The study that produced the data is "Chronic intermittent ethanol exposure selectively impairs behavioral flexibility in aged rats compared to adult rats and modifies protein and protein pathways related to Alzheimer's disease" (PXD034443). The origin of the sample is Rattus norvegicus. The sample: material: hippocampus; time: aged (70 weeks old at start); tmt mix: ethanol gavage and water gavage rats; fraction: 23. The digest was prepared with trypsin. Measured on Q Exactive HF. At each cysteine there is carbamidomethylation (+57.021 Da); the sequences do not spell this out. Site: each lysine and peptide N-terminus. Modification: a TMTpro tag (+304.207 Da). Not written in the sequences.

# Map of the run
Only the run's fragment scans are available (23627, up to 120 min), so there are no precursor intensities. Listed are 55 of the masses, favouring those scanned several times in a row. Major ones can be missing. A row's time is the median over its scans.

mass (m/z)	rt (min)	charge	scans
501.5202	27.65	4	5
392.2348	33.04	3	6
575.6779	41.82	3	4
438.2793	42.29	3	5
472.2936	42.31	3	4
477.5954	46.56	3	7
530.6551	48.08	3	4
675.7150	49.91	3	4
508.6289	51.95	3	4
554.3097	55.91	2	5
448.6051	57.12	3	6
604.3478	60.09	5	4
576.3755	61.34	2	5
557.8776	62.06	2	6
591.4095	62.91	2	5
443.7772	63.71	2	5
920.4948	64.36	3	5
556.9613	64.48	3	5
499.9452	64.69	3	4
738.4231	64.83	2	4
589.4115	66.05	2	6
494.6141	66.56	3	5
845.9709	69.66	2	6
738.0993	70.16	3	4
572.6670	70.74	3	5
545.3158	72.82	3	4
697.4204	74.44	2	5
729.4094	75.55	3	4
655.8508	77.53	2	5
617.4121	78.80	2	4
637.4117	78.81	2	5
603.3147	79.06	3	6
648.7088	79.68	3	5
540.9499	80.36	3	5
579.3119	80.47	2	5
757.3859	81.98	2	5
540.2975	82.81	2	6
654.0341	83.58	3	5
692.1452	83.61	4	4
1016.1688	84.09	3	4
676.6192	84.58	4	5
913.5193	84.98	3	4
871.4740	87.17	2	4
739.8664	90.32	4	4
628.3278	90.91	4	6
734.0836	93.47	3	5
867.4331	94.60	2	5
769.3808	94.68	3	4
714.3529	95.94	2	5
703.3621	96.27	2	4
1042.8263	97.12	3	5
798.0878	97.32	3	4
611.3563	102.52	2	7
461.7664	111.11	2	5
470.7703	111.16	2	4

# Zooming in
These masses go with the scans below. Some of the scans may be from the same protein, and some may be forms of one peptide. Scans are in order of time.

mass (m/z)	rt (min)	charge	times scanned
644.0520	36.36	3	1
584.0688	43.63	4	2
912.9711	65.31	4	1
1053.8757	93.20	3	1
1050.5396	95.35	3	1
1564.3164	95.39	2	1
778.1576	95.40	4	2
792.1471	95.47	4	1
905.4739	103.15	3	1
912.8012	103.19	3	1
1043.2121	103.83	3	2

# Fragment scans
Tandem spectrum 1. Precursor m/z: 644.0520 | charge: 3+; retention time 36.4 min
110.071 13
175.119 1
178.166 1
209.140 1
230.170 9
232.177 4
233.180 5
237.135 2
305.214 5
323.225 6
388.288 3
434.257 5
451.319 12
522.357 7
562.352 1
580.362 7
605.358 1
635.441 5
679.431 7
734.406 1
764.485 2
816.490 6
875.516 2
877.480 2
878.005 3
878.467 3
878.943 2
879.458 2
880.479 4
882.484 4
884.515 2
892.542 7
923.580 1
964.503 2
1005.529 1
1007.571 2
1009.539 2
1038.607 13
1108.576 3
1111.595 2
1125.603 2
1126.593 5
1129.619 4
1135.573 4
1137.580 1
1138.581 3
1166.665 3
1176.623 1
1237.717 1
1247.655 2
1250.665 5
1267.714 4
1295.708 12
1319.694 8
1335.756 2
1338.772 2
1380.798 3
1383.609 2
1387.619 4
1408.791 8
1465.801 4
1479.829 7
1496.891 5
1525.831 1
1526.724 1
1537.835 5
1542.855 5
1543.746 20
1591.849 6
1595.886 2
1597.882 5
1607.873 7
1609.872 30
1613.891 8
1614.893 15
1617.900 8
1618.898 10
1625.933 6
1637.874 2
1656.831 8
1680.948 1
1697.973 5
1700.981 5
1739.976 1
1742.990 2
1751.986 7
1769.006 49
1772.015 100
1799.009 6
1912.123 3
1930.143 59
Peak annotations: {"whole tag": 305.214, "b1": 434.257, "y1": 451.319, "y2": 522.357, "y3": 635.441, "y4": 764.485, "y5-NH3": 875.516, "y5": 892.542, "b3": 923.580, "y6": 1007.571, "b4": 1038.607, "b5": 1166.665, "a6": 1267.714, "b6": 1295.708, "a7": 1380.798, "b7": 1408.791, "b8": 1479.829, "y8": 1496.891, "parent": 1930.143}
Interpretation: EGKDQELAK (highly likely)
Protein: Nuclear mitotic apparatus protein 1 (Numa1, F1LW91)

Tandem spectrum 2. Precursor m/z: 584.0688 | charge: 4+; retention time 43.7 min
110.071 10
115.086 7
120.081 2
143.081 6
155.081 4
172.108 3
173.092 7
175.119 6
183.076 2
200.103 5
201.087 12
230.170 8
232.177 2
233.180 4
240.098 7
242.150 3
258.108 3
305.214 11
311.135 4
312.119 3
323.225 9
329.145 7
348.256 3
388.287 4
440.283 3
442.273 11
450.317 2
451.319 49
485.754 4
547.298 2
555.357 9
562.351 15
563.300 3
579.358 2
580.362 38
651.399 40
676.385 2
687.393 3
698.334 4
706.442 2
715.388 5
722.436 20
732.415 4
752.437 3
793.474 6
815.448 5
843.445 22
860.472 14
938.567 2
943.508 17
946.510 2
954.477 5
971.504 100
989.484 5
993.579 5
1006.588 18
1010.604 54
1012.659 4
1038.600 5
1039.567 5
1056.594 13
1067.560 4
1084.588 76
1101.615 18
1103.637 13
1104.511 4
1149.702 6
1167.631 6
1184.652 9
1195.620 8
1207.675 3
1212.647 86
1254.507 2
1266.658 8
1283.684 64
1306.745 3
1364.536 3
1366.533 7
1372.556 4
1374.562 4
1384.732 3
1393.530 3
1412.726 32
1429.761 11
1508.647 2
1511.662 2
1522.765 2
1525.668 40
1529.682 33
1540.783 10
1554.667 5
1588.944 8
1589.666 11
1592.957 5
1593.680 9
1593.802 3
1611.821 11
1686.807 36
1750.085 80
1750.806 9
Peak annotations: {"immonium H": 110.071, "int. AA-CO": 115.086, "int. AA": 143.081, "int. QA-CO": 172.108, "int. AE-CO": 173.092, "int. AE-H2O": 183.076, "int. QA": 200.103, "int. AE": 201.087, "int. EQ-H2O": 240.098, "int. QL": 242.150, "int. EQ": 258.108, "whole tag": 305.214, "int. QAE-H2O": 311.135, "int. QAE": 329.145, "b1": 442.273, "y1": 451.319, "b2": 555.357, "y2-H2O": 562.351, "y2": 580.362, "y3": 651.399, "a3": 687.393, "b3": 715.388, "y4": 722.436, "y5": 793.474, "a4": 815.448, "b4": 843.445, "a5": 943.508, "b5-NH3": 954.477, "b5": 971.504, "a6": 1056.594, "b6-NH3": 1067.560, "b6": 1084.588, "a7": 1184.652, "b7-NH3": 1195.620, "b7": 1212.647, "b8-NH3": 1266.658, "b8": 1283.684, "a9": 1384.732, "b9": 1412.726, "b10-H2O": 1522.765, "b10": 1540.783, "b11-H2O": 1593.802, "b11": 1611.821}
Interpretation: HLCQQLQAEQAAAEK (almost certain)
Protein: Nuclear mitotic apparatus protein 1 (Numa1, F1LW91)

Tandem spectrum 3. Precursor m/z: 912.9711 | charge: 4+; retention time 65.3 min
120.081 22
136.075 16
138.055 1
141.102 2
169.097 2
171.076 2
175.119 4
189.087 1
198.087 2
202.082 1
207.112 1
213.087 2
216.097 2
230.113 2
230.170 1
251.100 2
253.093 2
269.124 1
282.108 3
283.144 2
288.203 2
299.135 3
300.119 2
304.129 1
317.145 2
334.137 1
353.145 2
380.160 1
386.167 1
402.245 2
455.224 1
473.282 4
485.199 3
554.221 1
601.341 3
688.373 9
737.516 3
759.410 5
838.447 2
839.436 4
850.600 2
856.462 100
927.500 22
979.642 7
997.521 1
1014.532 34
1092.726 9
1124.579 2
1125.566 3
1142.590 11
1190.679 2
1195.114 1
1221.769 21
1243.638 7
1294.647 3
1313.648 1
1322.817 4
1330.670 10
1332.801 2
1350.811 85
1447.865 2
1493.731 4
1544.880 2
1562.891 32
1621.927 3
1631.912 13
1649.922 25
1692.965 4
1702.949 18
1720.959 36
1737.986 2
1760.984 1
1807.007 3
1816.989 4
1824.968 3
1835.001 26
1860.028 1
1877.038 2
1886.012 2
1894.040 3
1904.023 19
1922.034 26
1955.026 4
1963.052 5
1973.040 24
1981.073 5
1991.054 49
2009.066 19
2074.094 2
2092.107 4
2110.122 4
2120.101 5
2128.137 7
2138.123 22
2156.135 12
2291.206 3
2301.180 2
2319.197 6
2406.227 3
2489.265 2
Peak annotations: {"immonium F": 120.081, "immonium Y": 136.075, "int. AP-CO": 141.102, "int. AP": 169.097, "int. ST-H2O": 171.076, "y1": 175.119, "int. ST": 189.087, "int. QS-H2O": 198.087, "int. NS": 202.082, "int. PD": 213.087, "int. QS": 216.097, "int. TQ": 230.113, "int. YS": 251.100, "int. PDS-H2O": 282.108, "y2": 288.203, "int. STQ-H2O": 299.135, "int. PDS": 300.119, "int. STQ": 317.145, "y3": 402.245, "int. PASQA": 455.224, "y4": 473.282, "int. SSFY": 485.199, "y5": 601.341, "y6": 688.373, "b1": 737.516, "y7": 759.410, "y8-H2O": 838.447, "y8-NH3": 839.436, "b2": 850.600, "y8": 856.462, "y9": 927.500, "b3": 979.642, "y10": 1014.532, "b4": 1092.726, "y11-H2O": 1124.579, "y11-NH3": 1125.566, "y11": 1142.590, "b16-NH3++": 1195.114, "b5": 1221.769, "y12": 1243.638, "y13-NH3": 1313.648, "a6": 1322.817, "y13": 1330.670, "b6-H2O": 1332.801, "b6": 1350.811, "b7": 1447.865, "y14": 1493.731, "b8-H2O": 1544.880, "b8": 1562.891, "a9": 1621.927, "b9-H2O": 1631.912, "b9": 1649.922, "a10": 1692.965, "b10-H2O": 1702.949, "b10": 1720.959, "a11": 1807.007, "b11-H2O": 1816.989, "b11": 1835.001, "a12": 1894.040, "b12-H2O": 1904.023, "b12": 1922.034, "a13": 1981.073, "b13-H2O": 1991.054, "b13": 2009.066, "a14": 2128.137, "b14-H2O": 2138.123, "b14": 2156.135, "a15": 2291.206, "b15-H2O": 2301.180, "b15": 2319.197, "b16": 2406.227, "b17-H2O": 2489.265}
Interpretation: KLELEEPDSANSSFYSTQSAPASQANLR (almost certain)
Protein: Nuclear mitotic apparatus protein 1 (Numa1, F1LW91)

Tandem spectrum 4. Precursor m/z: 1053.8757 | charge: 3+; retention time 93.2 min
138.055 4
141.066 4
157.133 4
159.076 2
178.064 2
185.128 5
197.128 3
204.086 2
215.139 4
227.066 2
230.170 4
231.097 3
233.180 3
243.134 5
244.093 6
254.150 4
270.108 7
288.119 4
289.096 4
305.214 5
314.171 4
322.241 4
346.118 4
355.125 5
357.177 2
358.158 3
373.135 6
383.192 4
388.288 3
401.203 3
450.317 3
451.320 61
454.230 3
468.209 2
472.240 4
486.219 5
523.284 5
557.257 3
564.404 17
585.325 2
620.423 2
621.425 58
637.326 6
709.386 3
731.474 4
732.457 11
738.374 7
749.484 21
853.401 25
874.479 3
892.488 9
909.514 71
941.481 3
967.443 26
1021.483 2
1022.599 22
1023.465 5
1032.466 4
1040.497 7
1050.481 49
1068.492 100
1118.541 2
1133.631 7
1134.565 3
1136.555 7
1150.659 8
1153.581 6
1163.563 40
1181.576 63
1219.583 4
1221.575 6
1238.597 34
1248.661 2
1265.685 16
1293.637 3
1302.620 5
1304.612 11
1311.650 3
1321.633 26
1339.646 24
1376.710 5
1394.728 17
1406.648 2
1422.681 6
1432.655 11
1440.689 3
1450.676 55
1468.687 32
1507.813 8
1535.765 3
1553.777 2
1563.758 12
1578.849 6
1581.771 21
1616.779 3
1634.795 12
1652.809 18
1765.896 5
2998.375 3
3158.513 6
Peak annotations: {"int. GT-H2O": 141.066, "int. IA-CO": 157.133, "int. GT": 159.076, "int. IA": 185.128, "int. TL-H2O": 197.128, "int. TL": 215.139, "int. TE": 231.097, "int. EI": 243.134, "int. DQ": 244.093, "int. GTE-H2O": 270.108, "int. GTE": 288.119, "int. CQ": 289.096, "whole tag": 305.214, "int. EIA": 314.171, "int. CQG": 346.118, "int. EDQ-H2O": 355.125, "int. DQI": 357.177, "int. IED": 358.158, "int. EDQ": 373.135, "int. LGTE": 401.203, "y1": 451.320, "int. IEDQ": 486.219, "b1": 523.284, "y2": 564.404, "y3": 621.425, "b2": 637.326, "y4-H2O": 731.474, "y4-NH3": 732.457, "b3": 738.374, "y4": 749.484, "b4": 853.401, "y5-NH3": 892.488, "y5": 909.514, "b5": 967.443, "y6": 1022.599, "a6": 1040.497, "b6-H2O": 1050.481, "b6": 1068.492, "y7-NH3": 1133.631, "y7": 1150.659, "a7": 1153.581, "b7-H2O": 1163.563, "b7": 1181.576, "b8-NH3": 1221.575, "b8": 1238.597, "y8-NH3": 1248.661, "y8": 1265.685, "a9": 1311.650, "b9-H2O": 1321.633, "b9": 1339.646, "y9-H2O": 1376.710, "y9": 1394.728, "a10": 1440.689, "b10-H2O": 1450.676, "b10": 1468.687, "y10": 1507.813, "a11": 1553.777, "b11-H2O": 1563.758, "y11": 1578.849, "b11": 1581.771, "b12-H2O": 1634.795, "b12": 1652.809, "b13": 1765.896}
Interpretation: W[Dioxidation]NTDNTLGTEIAIEDQICQGLK (highly likely)
Protein: Non-selective voltage-gated ion channel VDAC2 (Vdac2, P81155)

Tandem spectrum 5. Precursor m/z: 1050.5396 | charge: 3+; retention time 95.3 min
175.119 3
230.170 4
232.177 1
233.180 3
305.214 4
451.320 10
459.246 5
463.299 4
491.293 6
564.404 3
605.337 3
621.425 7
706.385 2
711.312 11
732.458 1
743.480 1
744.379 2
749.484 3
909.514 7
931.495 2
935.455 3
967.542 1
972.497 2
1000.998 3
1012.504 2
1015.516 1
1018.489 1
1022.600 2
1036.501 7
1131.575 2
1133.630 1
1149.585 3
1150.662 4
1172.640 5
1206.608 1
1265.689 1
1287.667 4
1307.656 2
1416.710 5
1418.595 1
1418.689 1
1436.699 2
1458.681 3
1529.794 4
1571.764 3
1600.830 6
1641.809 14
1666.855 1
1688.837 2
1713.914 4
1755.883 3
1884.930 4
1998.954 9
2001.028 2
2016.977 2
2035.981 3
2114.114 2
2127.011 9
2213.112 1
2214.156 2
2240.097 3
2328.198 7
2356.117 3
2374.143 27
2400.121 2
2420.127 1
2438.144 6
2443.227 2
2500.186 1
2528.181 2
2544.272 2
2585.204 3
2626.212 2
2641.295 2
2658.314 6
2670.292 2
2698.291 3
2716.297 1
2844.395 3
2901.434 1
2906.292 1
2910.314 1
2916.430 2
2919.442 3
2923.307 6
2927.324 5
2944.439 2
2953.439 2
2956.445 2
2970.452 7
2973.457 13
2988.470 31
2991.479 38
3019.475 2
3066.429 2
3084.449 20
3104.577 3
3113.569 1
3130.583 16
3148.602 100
Against scan 4, the neutral mass is about 10.01 Da lighter. Shared peaks include that scan's y1, y2, y3, y4, y5, y6, y7 and y8.
Peak annotations: {"whole tag": 305.214, "y1": 451.320, "a1": 463.299, "b1": 491.293, "y2": 564.404, "b2": 605.337, "y3": 621.425, "b3": 706.385, "y4-NH3": 732.458, "y4": 749.484, "y5": 909.514, "b5": 935.455, "b6-H2O": 1018.489, "y6": 1022.600, "b6": 1036.501, "b7-H2O": 1131.575, "y7-NH3": 1133.630, "b7": 1149.585, "y7": 1150.662, "b8": 1206.608, "y8": 1265.689, "b9": 1307.656, "y9": 1416.710, "b10-H2O": 1418.689, "b10": 1436.699, "y10": 1529.794, "y11": 1600.830, "y12": 1713.914, "b14": 1884.930, "y15": 2001.028, "y16": 2114.114, "y21-H2O": 2641.295}
Interpretation: WNTDNTLGTEIAIEDQICQGLK with a sodium ion in place of a proton (+21.982 Da) (unlocalised) (highly likely)
Protein: Non-selective voltage-gated ion channel VDAC2 (Vdac2, P81155)

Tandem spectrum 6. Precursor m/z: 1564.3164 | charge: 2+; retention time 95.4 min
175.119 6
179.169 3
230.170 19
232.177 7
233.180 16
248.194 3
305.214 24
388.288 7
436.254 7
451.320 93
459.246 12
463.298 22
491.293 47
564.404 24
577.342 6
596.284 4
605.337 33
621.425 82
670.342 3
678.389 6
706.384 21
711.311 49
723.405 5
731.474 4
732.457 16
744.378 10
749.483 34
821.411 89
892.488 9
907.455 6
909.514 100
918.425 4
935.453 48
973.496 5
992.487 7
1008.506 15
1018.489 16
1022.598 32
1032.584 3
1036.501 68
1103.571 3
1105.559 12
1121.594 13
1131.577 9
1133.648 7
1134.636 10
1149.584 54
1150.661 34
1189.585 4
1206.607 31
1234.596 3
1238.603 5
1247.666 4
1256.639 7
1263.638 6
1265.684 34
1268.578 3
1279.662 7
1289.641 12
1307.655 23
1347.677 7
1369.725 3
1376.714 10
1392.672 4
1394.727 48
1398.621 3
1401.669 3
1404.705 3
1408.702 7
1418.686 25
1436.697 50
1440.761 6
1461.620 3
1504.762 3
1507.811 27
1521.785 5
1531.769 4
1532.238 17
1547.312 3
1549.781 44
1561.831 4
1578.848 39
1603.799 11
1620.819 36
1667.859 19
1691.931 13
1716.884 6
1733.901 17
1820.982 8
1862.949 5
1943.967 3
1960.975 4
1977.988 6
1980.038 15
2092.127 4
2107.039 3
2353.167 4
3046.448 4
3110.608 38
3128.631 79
Against scan 5, the neutral mass is about 21.98 Da lighter. The peaks in common include that scan's y1, y2, y3, y4, y5, y6, y7 and y8. Shifted by that mass: that scan's b14 to 1862.949, y9 to 1394.727, y10 to 1507.811, y11 to 1578.848, y12 to 1691.931.
Peak annotations: {"whole tag": 305.214, "y1": 451.320, "a1": 463.298, "b1": 491.293, "y2": 564.404, "a2": 577.342, "b2": 605.337, "y3": 621.425, "a3": 678.389, "b3": 706.384, "y4-H2O": 731.474, "y4-NH3": 732.457, "y4": 749.483, "b4": 821.411, "y5-NH3": 892.488, "a5": 907.455, "y5": 909.514, "b5-NH3": 918.425, "b5": 935.453, "a6": 1008.506, "b6-H2O": 1018.489, "y6": 1022.598, "b6": 1036.501, "a7": 1121.594, "b7-H2O": 1131.577, "b7": 1149.584, "y7": 1150.661, "b8-NH3": 1189.585, "b8": 1206.607, "y8-H2O": 1247.666, "y8": 1265.684, "a9": 1279.662, "b9-H2O": 1289.641, "b9": 1307.655, "y9-H2O": 1376.714, "y9": 1394.727, "a10": 1408.702, "b10-H2O": 1418.686, "b10": 1436.697, "y10": 1507.811, "a11": 1521.785, "b11-H2O": 1531.769, "b11": 1549.781, "y11-NH3": 1561.831, "y11": 1578.848, "b12-NH3": 1603.799, "b12": 1620.819, "y12": 1691.931, "b13-NH3": 1716.884, "b13": 1733.901, "y13": 1820.982, "b14": 1862.949, "b15": 1977.988, "y16": 2092.127}
Interpretation: WNTDNTLGTEIAIEDQICQGLK (almost certain)
Protein: Non-selective voltage-gated ion channel VDAC2 (Vdac2, P81155)

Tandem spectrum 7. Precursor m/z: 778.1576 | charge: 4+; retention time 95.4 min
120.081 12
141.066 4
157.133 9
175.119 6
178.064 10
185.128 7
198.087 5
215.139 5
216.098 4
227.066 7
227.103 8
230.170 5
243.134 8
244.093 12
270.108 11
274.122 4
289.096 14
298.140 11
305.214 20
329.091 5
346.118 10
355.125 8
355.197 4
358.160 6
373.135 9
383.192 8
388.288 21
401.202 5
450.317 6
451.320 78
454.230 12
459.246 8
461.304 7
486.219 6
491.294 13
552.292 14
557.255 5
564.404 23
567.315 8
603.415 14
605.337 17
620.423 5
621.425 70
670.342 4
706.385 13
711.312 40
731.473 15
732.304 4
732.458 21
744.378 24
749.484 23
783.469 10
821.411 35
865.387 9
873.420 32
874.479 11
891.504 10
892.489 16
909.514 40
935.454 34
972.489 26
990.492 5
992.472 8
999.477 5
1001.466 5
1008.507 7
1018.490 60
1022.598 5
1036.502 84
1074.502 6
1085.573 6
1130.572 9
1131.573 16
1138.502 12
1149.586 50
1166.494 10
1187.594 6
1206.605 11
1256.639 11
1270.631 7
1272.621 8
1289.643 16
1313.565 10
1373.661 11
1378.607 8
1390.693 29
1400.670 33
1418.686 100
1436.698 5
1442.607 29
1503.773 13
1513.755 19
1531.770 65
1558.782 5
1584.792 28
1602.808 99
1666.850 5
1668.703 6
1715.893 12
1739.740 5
Relative to scan 6, this peptide measures about 18.02 Da lighter. Shared peaks include that scan's b7, b8, y1, y2, y3, y4, y5 and y6. Moved by the same mass: scan 6's b9 to 1289.643, b10 to 1418.686, b11 to 1531.770, b12 to 1602.808, b13 to 1715.893.
Peak annotations: {"int. GT[Dehydrated]": 141.066, "int. IA-CO": 157.133, "int. IA": 185.128, "int. NT-H2O": 198.087, "int. TL": 215.139, "int. NT": 216.098, "int. EI": 243.134, "int. DQ": 244.093, "int. GT[Dehydrated]E": 270.108, "int. IC": 274.122, "int. CQ": 289.096, "whole tag": 305.214, "int. CQG": 346.118, "int. EDQ-H2O": 355.125, "int. TLGT[Dehydrated]": 355.197, "int. IED": 358.160, "int. EDQ": 373.135, "int. LGT[Dehydrated]E": 383.192, "y1": 451.320, "int. IEDQ": 486.219, "b1": 491.294, "y2": 564.404, "y7-NH3++": 567.315, "y3-H2O": 603.415, "b2": 605.337, "y3": 621.425, "b3": 706.385, "y4-H2O": 731.473, "y4-NH3": 732.458, "y4": 749.484, "b4": 821.411, "y5-NH3": 892.489, "y5": 909.514, "b5": 935.454, "a6": 1008.507, "b6-H2O": 1018.490, "y6": 1022.598, "b6": 1036.502, "b7-H2O": 1131.573, "b7": 1149.586, "b8": 1206.605, "b9-NH3": 1272.621, "b9": 1289.643, "a10": 1390.693, "b10-H2O": 1400.670, "b10": 1418.686, "a11": 1503.773, "b11-H2O": 1513.755, "b11": 1531.770, "b12-H2O": 1584.792, "b12": 1602.808, "b13": 1715.893}
Interpretation: WNTDNTLGT[Dehydrated]EIAIEDQICQGLK (more likely than not); alternatively WNTDNTLGTE[Dehydrated]IAIEDQICQGLK (less likely)
Protein: Non-selective voltage-gated ion channel VDAC2 (Vdac2, P81155)

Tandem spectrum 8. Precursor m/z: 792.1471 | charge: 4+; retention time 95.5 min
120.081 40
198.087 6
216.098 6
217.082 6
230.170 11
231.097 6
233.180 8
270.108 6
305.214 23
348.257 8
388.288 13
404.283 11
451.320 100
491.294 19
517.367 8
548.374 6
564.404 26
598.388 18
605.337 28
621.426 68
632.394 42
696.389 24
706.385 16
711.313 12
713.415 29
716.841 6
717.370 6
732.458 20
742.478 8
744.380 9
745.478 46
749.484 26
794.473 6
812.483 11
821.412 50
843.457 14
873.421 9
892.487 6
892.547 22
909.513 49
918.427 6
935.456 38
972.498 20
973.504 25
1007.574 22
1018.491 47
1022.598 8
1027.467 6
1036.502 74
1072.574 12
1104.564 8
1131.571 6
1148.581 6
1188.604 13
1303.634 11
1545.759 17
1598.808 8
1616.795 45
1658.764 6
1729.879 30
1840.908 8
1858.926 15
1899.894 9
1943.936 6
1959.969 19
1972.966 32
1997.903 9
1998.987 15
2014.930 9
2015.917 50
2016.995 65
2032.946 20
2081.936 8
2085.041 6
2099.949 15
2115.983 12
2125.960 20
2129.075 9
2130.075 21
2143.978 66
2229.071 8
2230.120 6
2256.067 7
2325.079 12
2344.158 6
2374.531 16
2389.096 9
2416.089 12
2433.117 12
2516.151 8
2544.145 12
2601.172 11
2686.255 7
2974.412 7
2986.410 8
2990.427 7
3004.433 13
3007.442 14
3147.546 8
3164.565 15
Compared with scan 6, this peptide measures about 37.94 Da heavier. Recurring here: that scan's b5, b6, y1, y2, y3, y4, y5 and y6. Shifted by that mass: that scan's b15 to 2015.917, y8 to 1303.634, y10 to 1545.759, y11 to 1616.795, y12 to 1729.879.
Peak annotations: {"int. NT-H2O": 198.087, "int. NT": 216.098, "int. TD": 217.082, "int. TE": 231.097, "whole tag": 305.214, "y1": 451.320, "b1": 491.294, "y2": 564.404, "b2": 605.337, "y3": 621.426, "b3": 706.385, "y9++": 716.841, "y4-NH3": 732.458, "y4": 749.484, "b4": 821.412, "y5-NH3": 892.487, "y5": 909.513, "b5-NH3": 918.427, "b5": 935.456, "b6-H2O": 1018.491, "y6": 1022.598, "b6": 1036.502, "b7-H2O": 1131.571, "b8-H2O": 1188.604, "y8": 1303.634, "y10": 1545.759, "y11": 1616.795, "y12": 1729.879, "y13-H2O": 1840.908, "y13": 1858.926, "y14": 1959.969, "b15-H2O": 1997.903, "y15-H2O": 1998.987, "b15": 2015.917, "y15": 2016.995, "a16": 2115.983, "b16-H2O": 2125.960, "y16": 2130.075, "b16": 2143.978}
Interpretation: WNTDNTLGTEIAIEDQICQGLK and a calcium ion in place of two protons (+37.947 Da), position not fixed by the fragments (highly likely)
Protein: Non-selective voltage-gated ion channel VDAC2 (Vdac2, P81155)

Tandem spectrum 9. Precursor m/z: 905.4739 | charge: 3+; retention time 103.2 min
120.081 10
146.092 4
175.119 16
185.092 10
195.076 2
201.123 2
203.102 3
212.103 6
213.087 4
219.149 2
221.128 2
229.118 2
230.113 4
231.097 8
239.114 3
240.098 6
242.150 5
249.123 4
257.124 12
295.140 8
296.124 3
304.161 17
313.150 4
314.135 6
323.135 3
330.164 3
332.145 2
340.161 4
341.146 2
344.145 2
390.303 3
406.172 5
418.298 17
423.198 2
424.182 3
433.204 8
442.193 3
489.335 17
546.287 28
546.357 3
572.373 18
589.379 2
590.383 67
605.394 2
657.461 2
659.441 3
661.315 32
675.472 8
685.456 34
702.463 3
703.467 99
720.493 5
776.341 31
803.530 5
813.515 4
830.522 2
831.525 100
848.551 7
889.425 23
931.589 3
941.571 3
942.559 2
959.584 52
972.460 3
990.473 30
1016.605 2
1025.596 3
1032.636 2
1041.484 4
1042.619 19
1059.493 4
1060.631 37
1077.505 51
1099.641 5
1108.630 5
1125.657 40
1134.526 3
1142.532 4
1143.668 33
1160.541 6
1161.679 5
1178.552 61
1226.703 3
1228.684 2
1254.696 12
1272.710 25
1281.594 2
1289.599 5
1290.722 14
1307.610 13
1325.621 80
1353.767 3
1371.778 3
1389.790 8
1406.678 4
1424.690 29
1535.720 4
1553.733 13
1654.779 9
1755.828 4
Peak annotations: {"immonium F": 120.081, "y1": 175.119, "int. TT-H2O": 185.092, "int. EV-CO": 201.123, "int. TT": 203.102, "int. QT-H2O": 212.103, "int. TE-H2O": 213.087, "int. FT-CO": 221.128, "int. EV": 229.118, "int. QT": 230.113, "int. TE": 231.097, "int. IQ": 242.150, "int. FT": 249.123, "int. QQ": 257.124, "y2": 304.161, "int. TTE-H2O": 314.135, "int. TEV": 330.164, "int. TTE": 332.145, "int. LDD": 344.145, "a1": 390.303, "b1": 418.298, "y3": 433.204, "b2": 489.335, "y4": 546.287, "b3-H2O": 572.373, "b3": 590.383, "y5": 661.315, "a4": 675.472, "b4-H2O": 685.456, "b4": 703.467, "y6": 776.341, "a5": 803.530, "b5-H2O": 813.515, "b5": 831.525, "y7": 889.425, "a6": 931.589, "b6-H2O": 941.571, "b6-NH3": 942.559, "b6": 959.584, "y8-H2O": 972.460, "y8": 990.473, "a7": 1032.636, "b7-H2O": 1042.619, "y9-H2O": 1059.493, "b7": 1060.631, "y9": 1077.505, "b8-H2O": 1143.668, "y10-H2O": 1160.541, "b8": 1161.679, "y10": 1178.552, "b9-H2O": 1272.710, "b9": 1290.722, "y11-H2O": 1307.610, "y11": 1325.621, "b10-H2O": 1371.778, "b10": 1389.790, "y12-H2O": 1406.678, "y12": 1424.690, "y13-H2O": 1535.720, "y13": 1553.733, "y14": 1654.779, "y15": 1755.828}
Interpretation: IATIQQTTEVFTSTLDDLEER (almost certain)
Protein: Gamma-aminobutyric acid type B receptor subunit 1 (Gabbr1, Q9Z0U4)

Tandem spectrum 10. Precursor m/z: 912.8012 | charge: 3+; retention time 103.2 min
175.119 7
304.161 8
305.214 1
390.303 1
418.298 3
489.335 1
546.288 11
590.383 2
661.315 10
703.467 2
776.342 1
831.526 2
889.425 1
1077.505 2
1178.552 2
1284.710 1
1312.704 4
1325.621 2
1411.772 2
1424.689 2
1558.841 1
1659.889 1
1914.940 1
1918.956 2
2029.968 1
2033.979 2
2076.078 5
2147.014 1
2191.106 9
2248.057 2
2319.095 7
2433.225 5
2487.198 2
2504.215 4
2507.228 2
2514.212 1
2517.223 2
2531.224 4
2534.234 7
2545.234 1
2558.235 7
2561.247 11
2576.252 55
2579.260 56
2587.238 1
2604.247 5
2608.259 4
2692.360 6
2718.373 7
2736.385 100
Relative to scan 9, the neutral mass is about 21.98 Da heavier. Recurring here: scan 9's y4, y5, y6, y7, y9, y10, y11 and y12. Moved by the same mass: scan 9's b9 to 1312.704, b10 to 1411.772.
Peak annotations: {"y1": 175.119, "y2": 304.161, "whole tag": 305.214, "a1": 390.303, "b1": 418.298, "b2": 489.335, "y4": 546.288, "b3": 590.383, "y5": 661.315, "b4": 703.467, "y6": 776.342, "b5": 831.526, "y7": 889.425, "y9": 1077.505, "y10": 1178.552, "a9": 1284.710, "b9": 1312.704, "y11": 1325.621, "b10": 1411.772, "y12": 1424.689, "b11": 1558.841, "b12": 1659.889, "b16": 2076.078, "y18": 2147.014, "b17": 2191.106, "y19": 2248.057, "y20": 2319.095, "b19": 2433.225, "b20-NH3": 2545.234, "parent": 2736.385}
Interpretation: IATIQQTTEVFTSTLDDLEER and a sodium ion in place of a proton (+21.982 Da), position not fixed by the fragments (highly likely)
Protein: Gamma-aminobutyric acid type B receptor subunit 1 (Gabbr1, Q9Z0U4)

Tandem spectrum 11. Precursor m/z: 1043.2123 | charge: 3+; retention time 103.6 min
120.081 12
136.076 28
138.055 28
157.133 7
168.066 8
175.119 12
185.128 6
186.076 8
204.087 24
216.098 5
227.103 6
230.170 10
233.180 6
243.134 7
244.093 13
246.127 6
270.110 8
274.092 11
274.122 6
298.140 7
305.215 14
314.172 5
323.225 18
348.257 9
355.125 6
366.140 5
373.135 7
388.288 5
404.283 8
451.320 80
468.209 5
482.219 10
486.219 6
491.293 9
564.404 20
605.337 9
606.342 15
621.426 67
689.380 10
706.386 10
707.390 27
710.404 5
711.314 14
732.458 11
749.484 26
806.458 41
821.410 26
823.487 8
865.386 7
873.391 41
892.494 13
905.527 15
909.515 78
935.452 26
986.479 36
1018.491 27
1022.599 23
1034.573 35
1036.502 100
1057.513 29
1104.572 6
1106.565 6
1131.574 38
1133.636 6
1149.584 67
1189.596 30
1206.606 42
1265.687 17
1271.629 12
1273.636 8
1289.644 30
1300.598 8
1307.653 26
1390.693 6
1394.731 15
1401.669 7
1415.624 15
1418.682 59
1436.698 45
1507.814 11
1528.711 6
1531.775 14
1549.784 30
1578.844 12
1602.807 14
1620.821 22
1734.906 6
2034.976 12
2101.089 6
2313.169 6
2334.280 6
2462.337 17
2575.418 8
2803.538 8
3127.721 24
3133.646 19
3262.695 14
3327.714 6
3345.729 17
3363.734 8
Same neutral mass as scan 6, in a different charge state, but 8 min later. The peaks in common include scan 6's y3, y4, y5, y6, y8, y9, y10 and y11.
Peak annotations: {"int. IA-CO": 157.133, "int. IA": 185.128, "int. NT": 216.098, "int. EI": 243.134, "int. DQ": 244.093, "int. IC-CO": 246.127, "int. IC": 274.122, "whole tag": 305.215, "int. EIA": 314.172, "int. EDQ-H2O": 355.125, "int. EDQ": 373.135, "y1": 451.320, "int. IEDQ": 486.219, "b1": 491.293, "y2": 564.404, "b2": 605.337, "y3": 621.426, "b3": 706.386, "y4-NH3": 732.458, "y4": 749.484, "b4": 821.410, "y5-NH3": 892.494, "y5": 909.515, "b5": 935.452, "b6-H2O": 1018.491, "y6": 1022.599, "b6": 1036.502, "b7-H2O": 1131.574, "y7-NH3": 1133.636, "b7": 1149.584, "b8": 1206.606, "y8": 1265.687, "b9-H2O": 1289.644, "b9": 1307.653, "y9": 1394.731, "b10-H2O": 1418.682, "b10": 1436.698, "y10": 1507.814, "b11-H2O": 1531.775, "b11": 1549.784, "y11": 1578.844, "b12-H2O": 1602.807, "b12": 1620.821}
Interpretation: WNTDNTLGTEIAIEDQICQGLK (almost certain)
Protein: Non-selective voltage-gated ion channel VDAC2 (Vdac2, P81155)

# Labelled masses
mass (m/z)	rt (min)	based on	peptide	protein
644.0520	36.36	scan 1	EGKDQELAK	Numa1
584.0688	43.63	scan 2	HLCQQLQAEQAAAEK	Numa1
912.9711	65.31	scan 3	KLELEEPDSANSSFYSTQSAPASQANLR	Numa1
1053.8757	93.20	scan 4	W[Dioxidation]NTDNTLGTEIAIEDQICQGLK	Vdac2
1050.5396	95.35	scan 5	WNTDNTLGTEIAIEDQICQGLK with a sodium ion in place of a proton (+21.982 Da) (unlocalised)	Vdac2
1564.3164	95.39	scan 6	WNTDNTLGTEIAIEDQICQGLK	Vdac2
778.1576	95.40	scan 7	WNTDNTLGT[Dehydrated]EIAIEDQICQGLK (site uncertain)	Vdac2
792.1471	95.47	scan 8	WNTDNTLGTEIAIEDQICQGLK with a calcium ion in place of two protons (+37.947 Da); the site is not settled	Vdac2
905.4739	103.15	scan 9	IATIQQTTEVFTSTLDDLEER	Gabbr1
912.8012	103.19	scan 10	IATIQQTTEVFTSTLDDLEER + a sodium ion in place of a proton (+21.982 Da) (site open)	Gabbr1
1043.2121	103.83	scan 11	WNTDNTLGTEIAIEDQICQGLK	Vdac2

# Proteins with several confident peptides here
- Scans 1, 2 and 3: 3 peptides of Nuclear mitotic apparatus protein 1 (Numa1, F1LW91). These scans cover residues 1047-1055, 1359-1373 and 1816-1843 of its 2106 residues.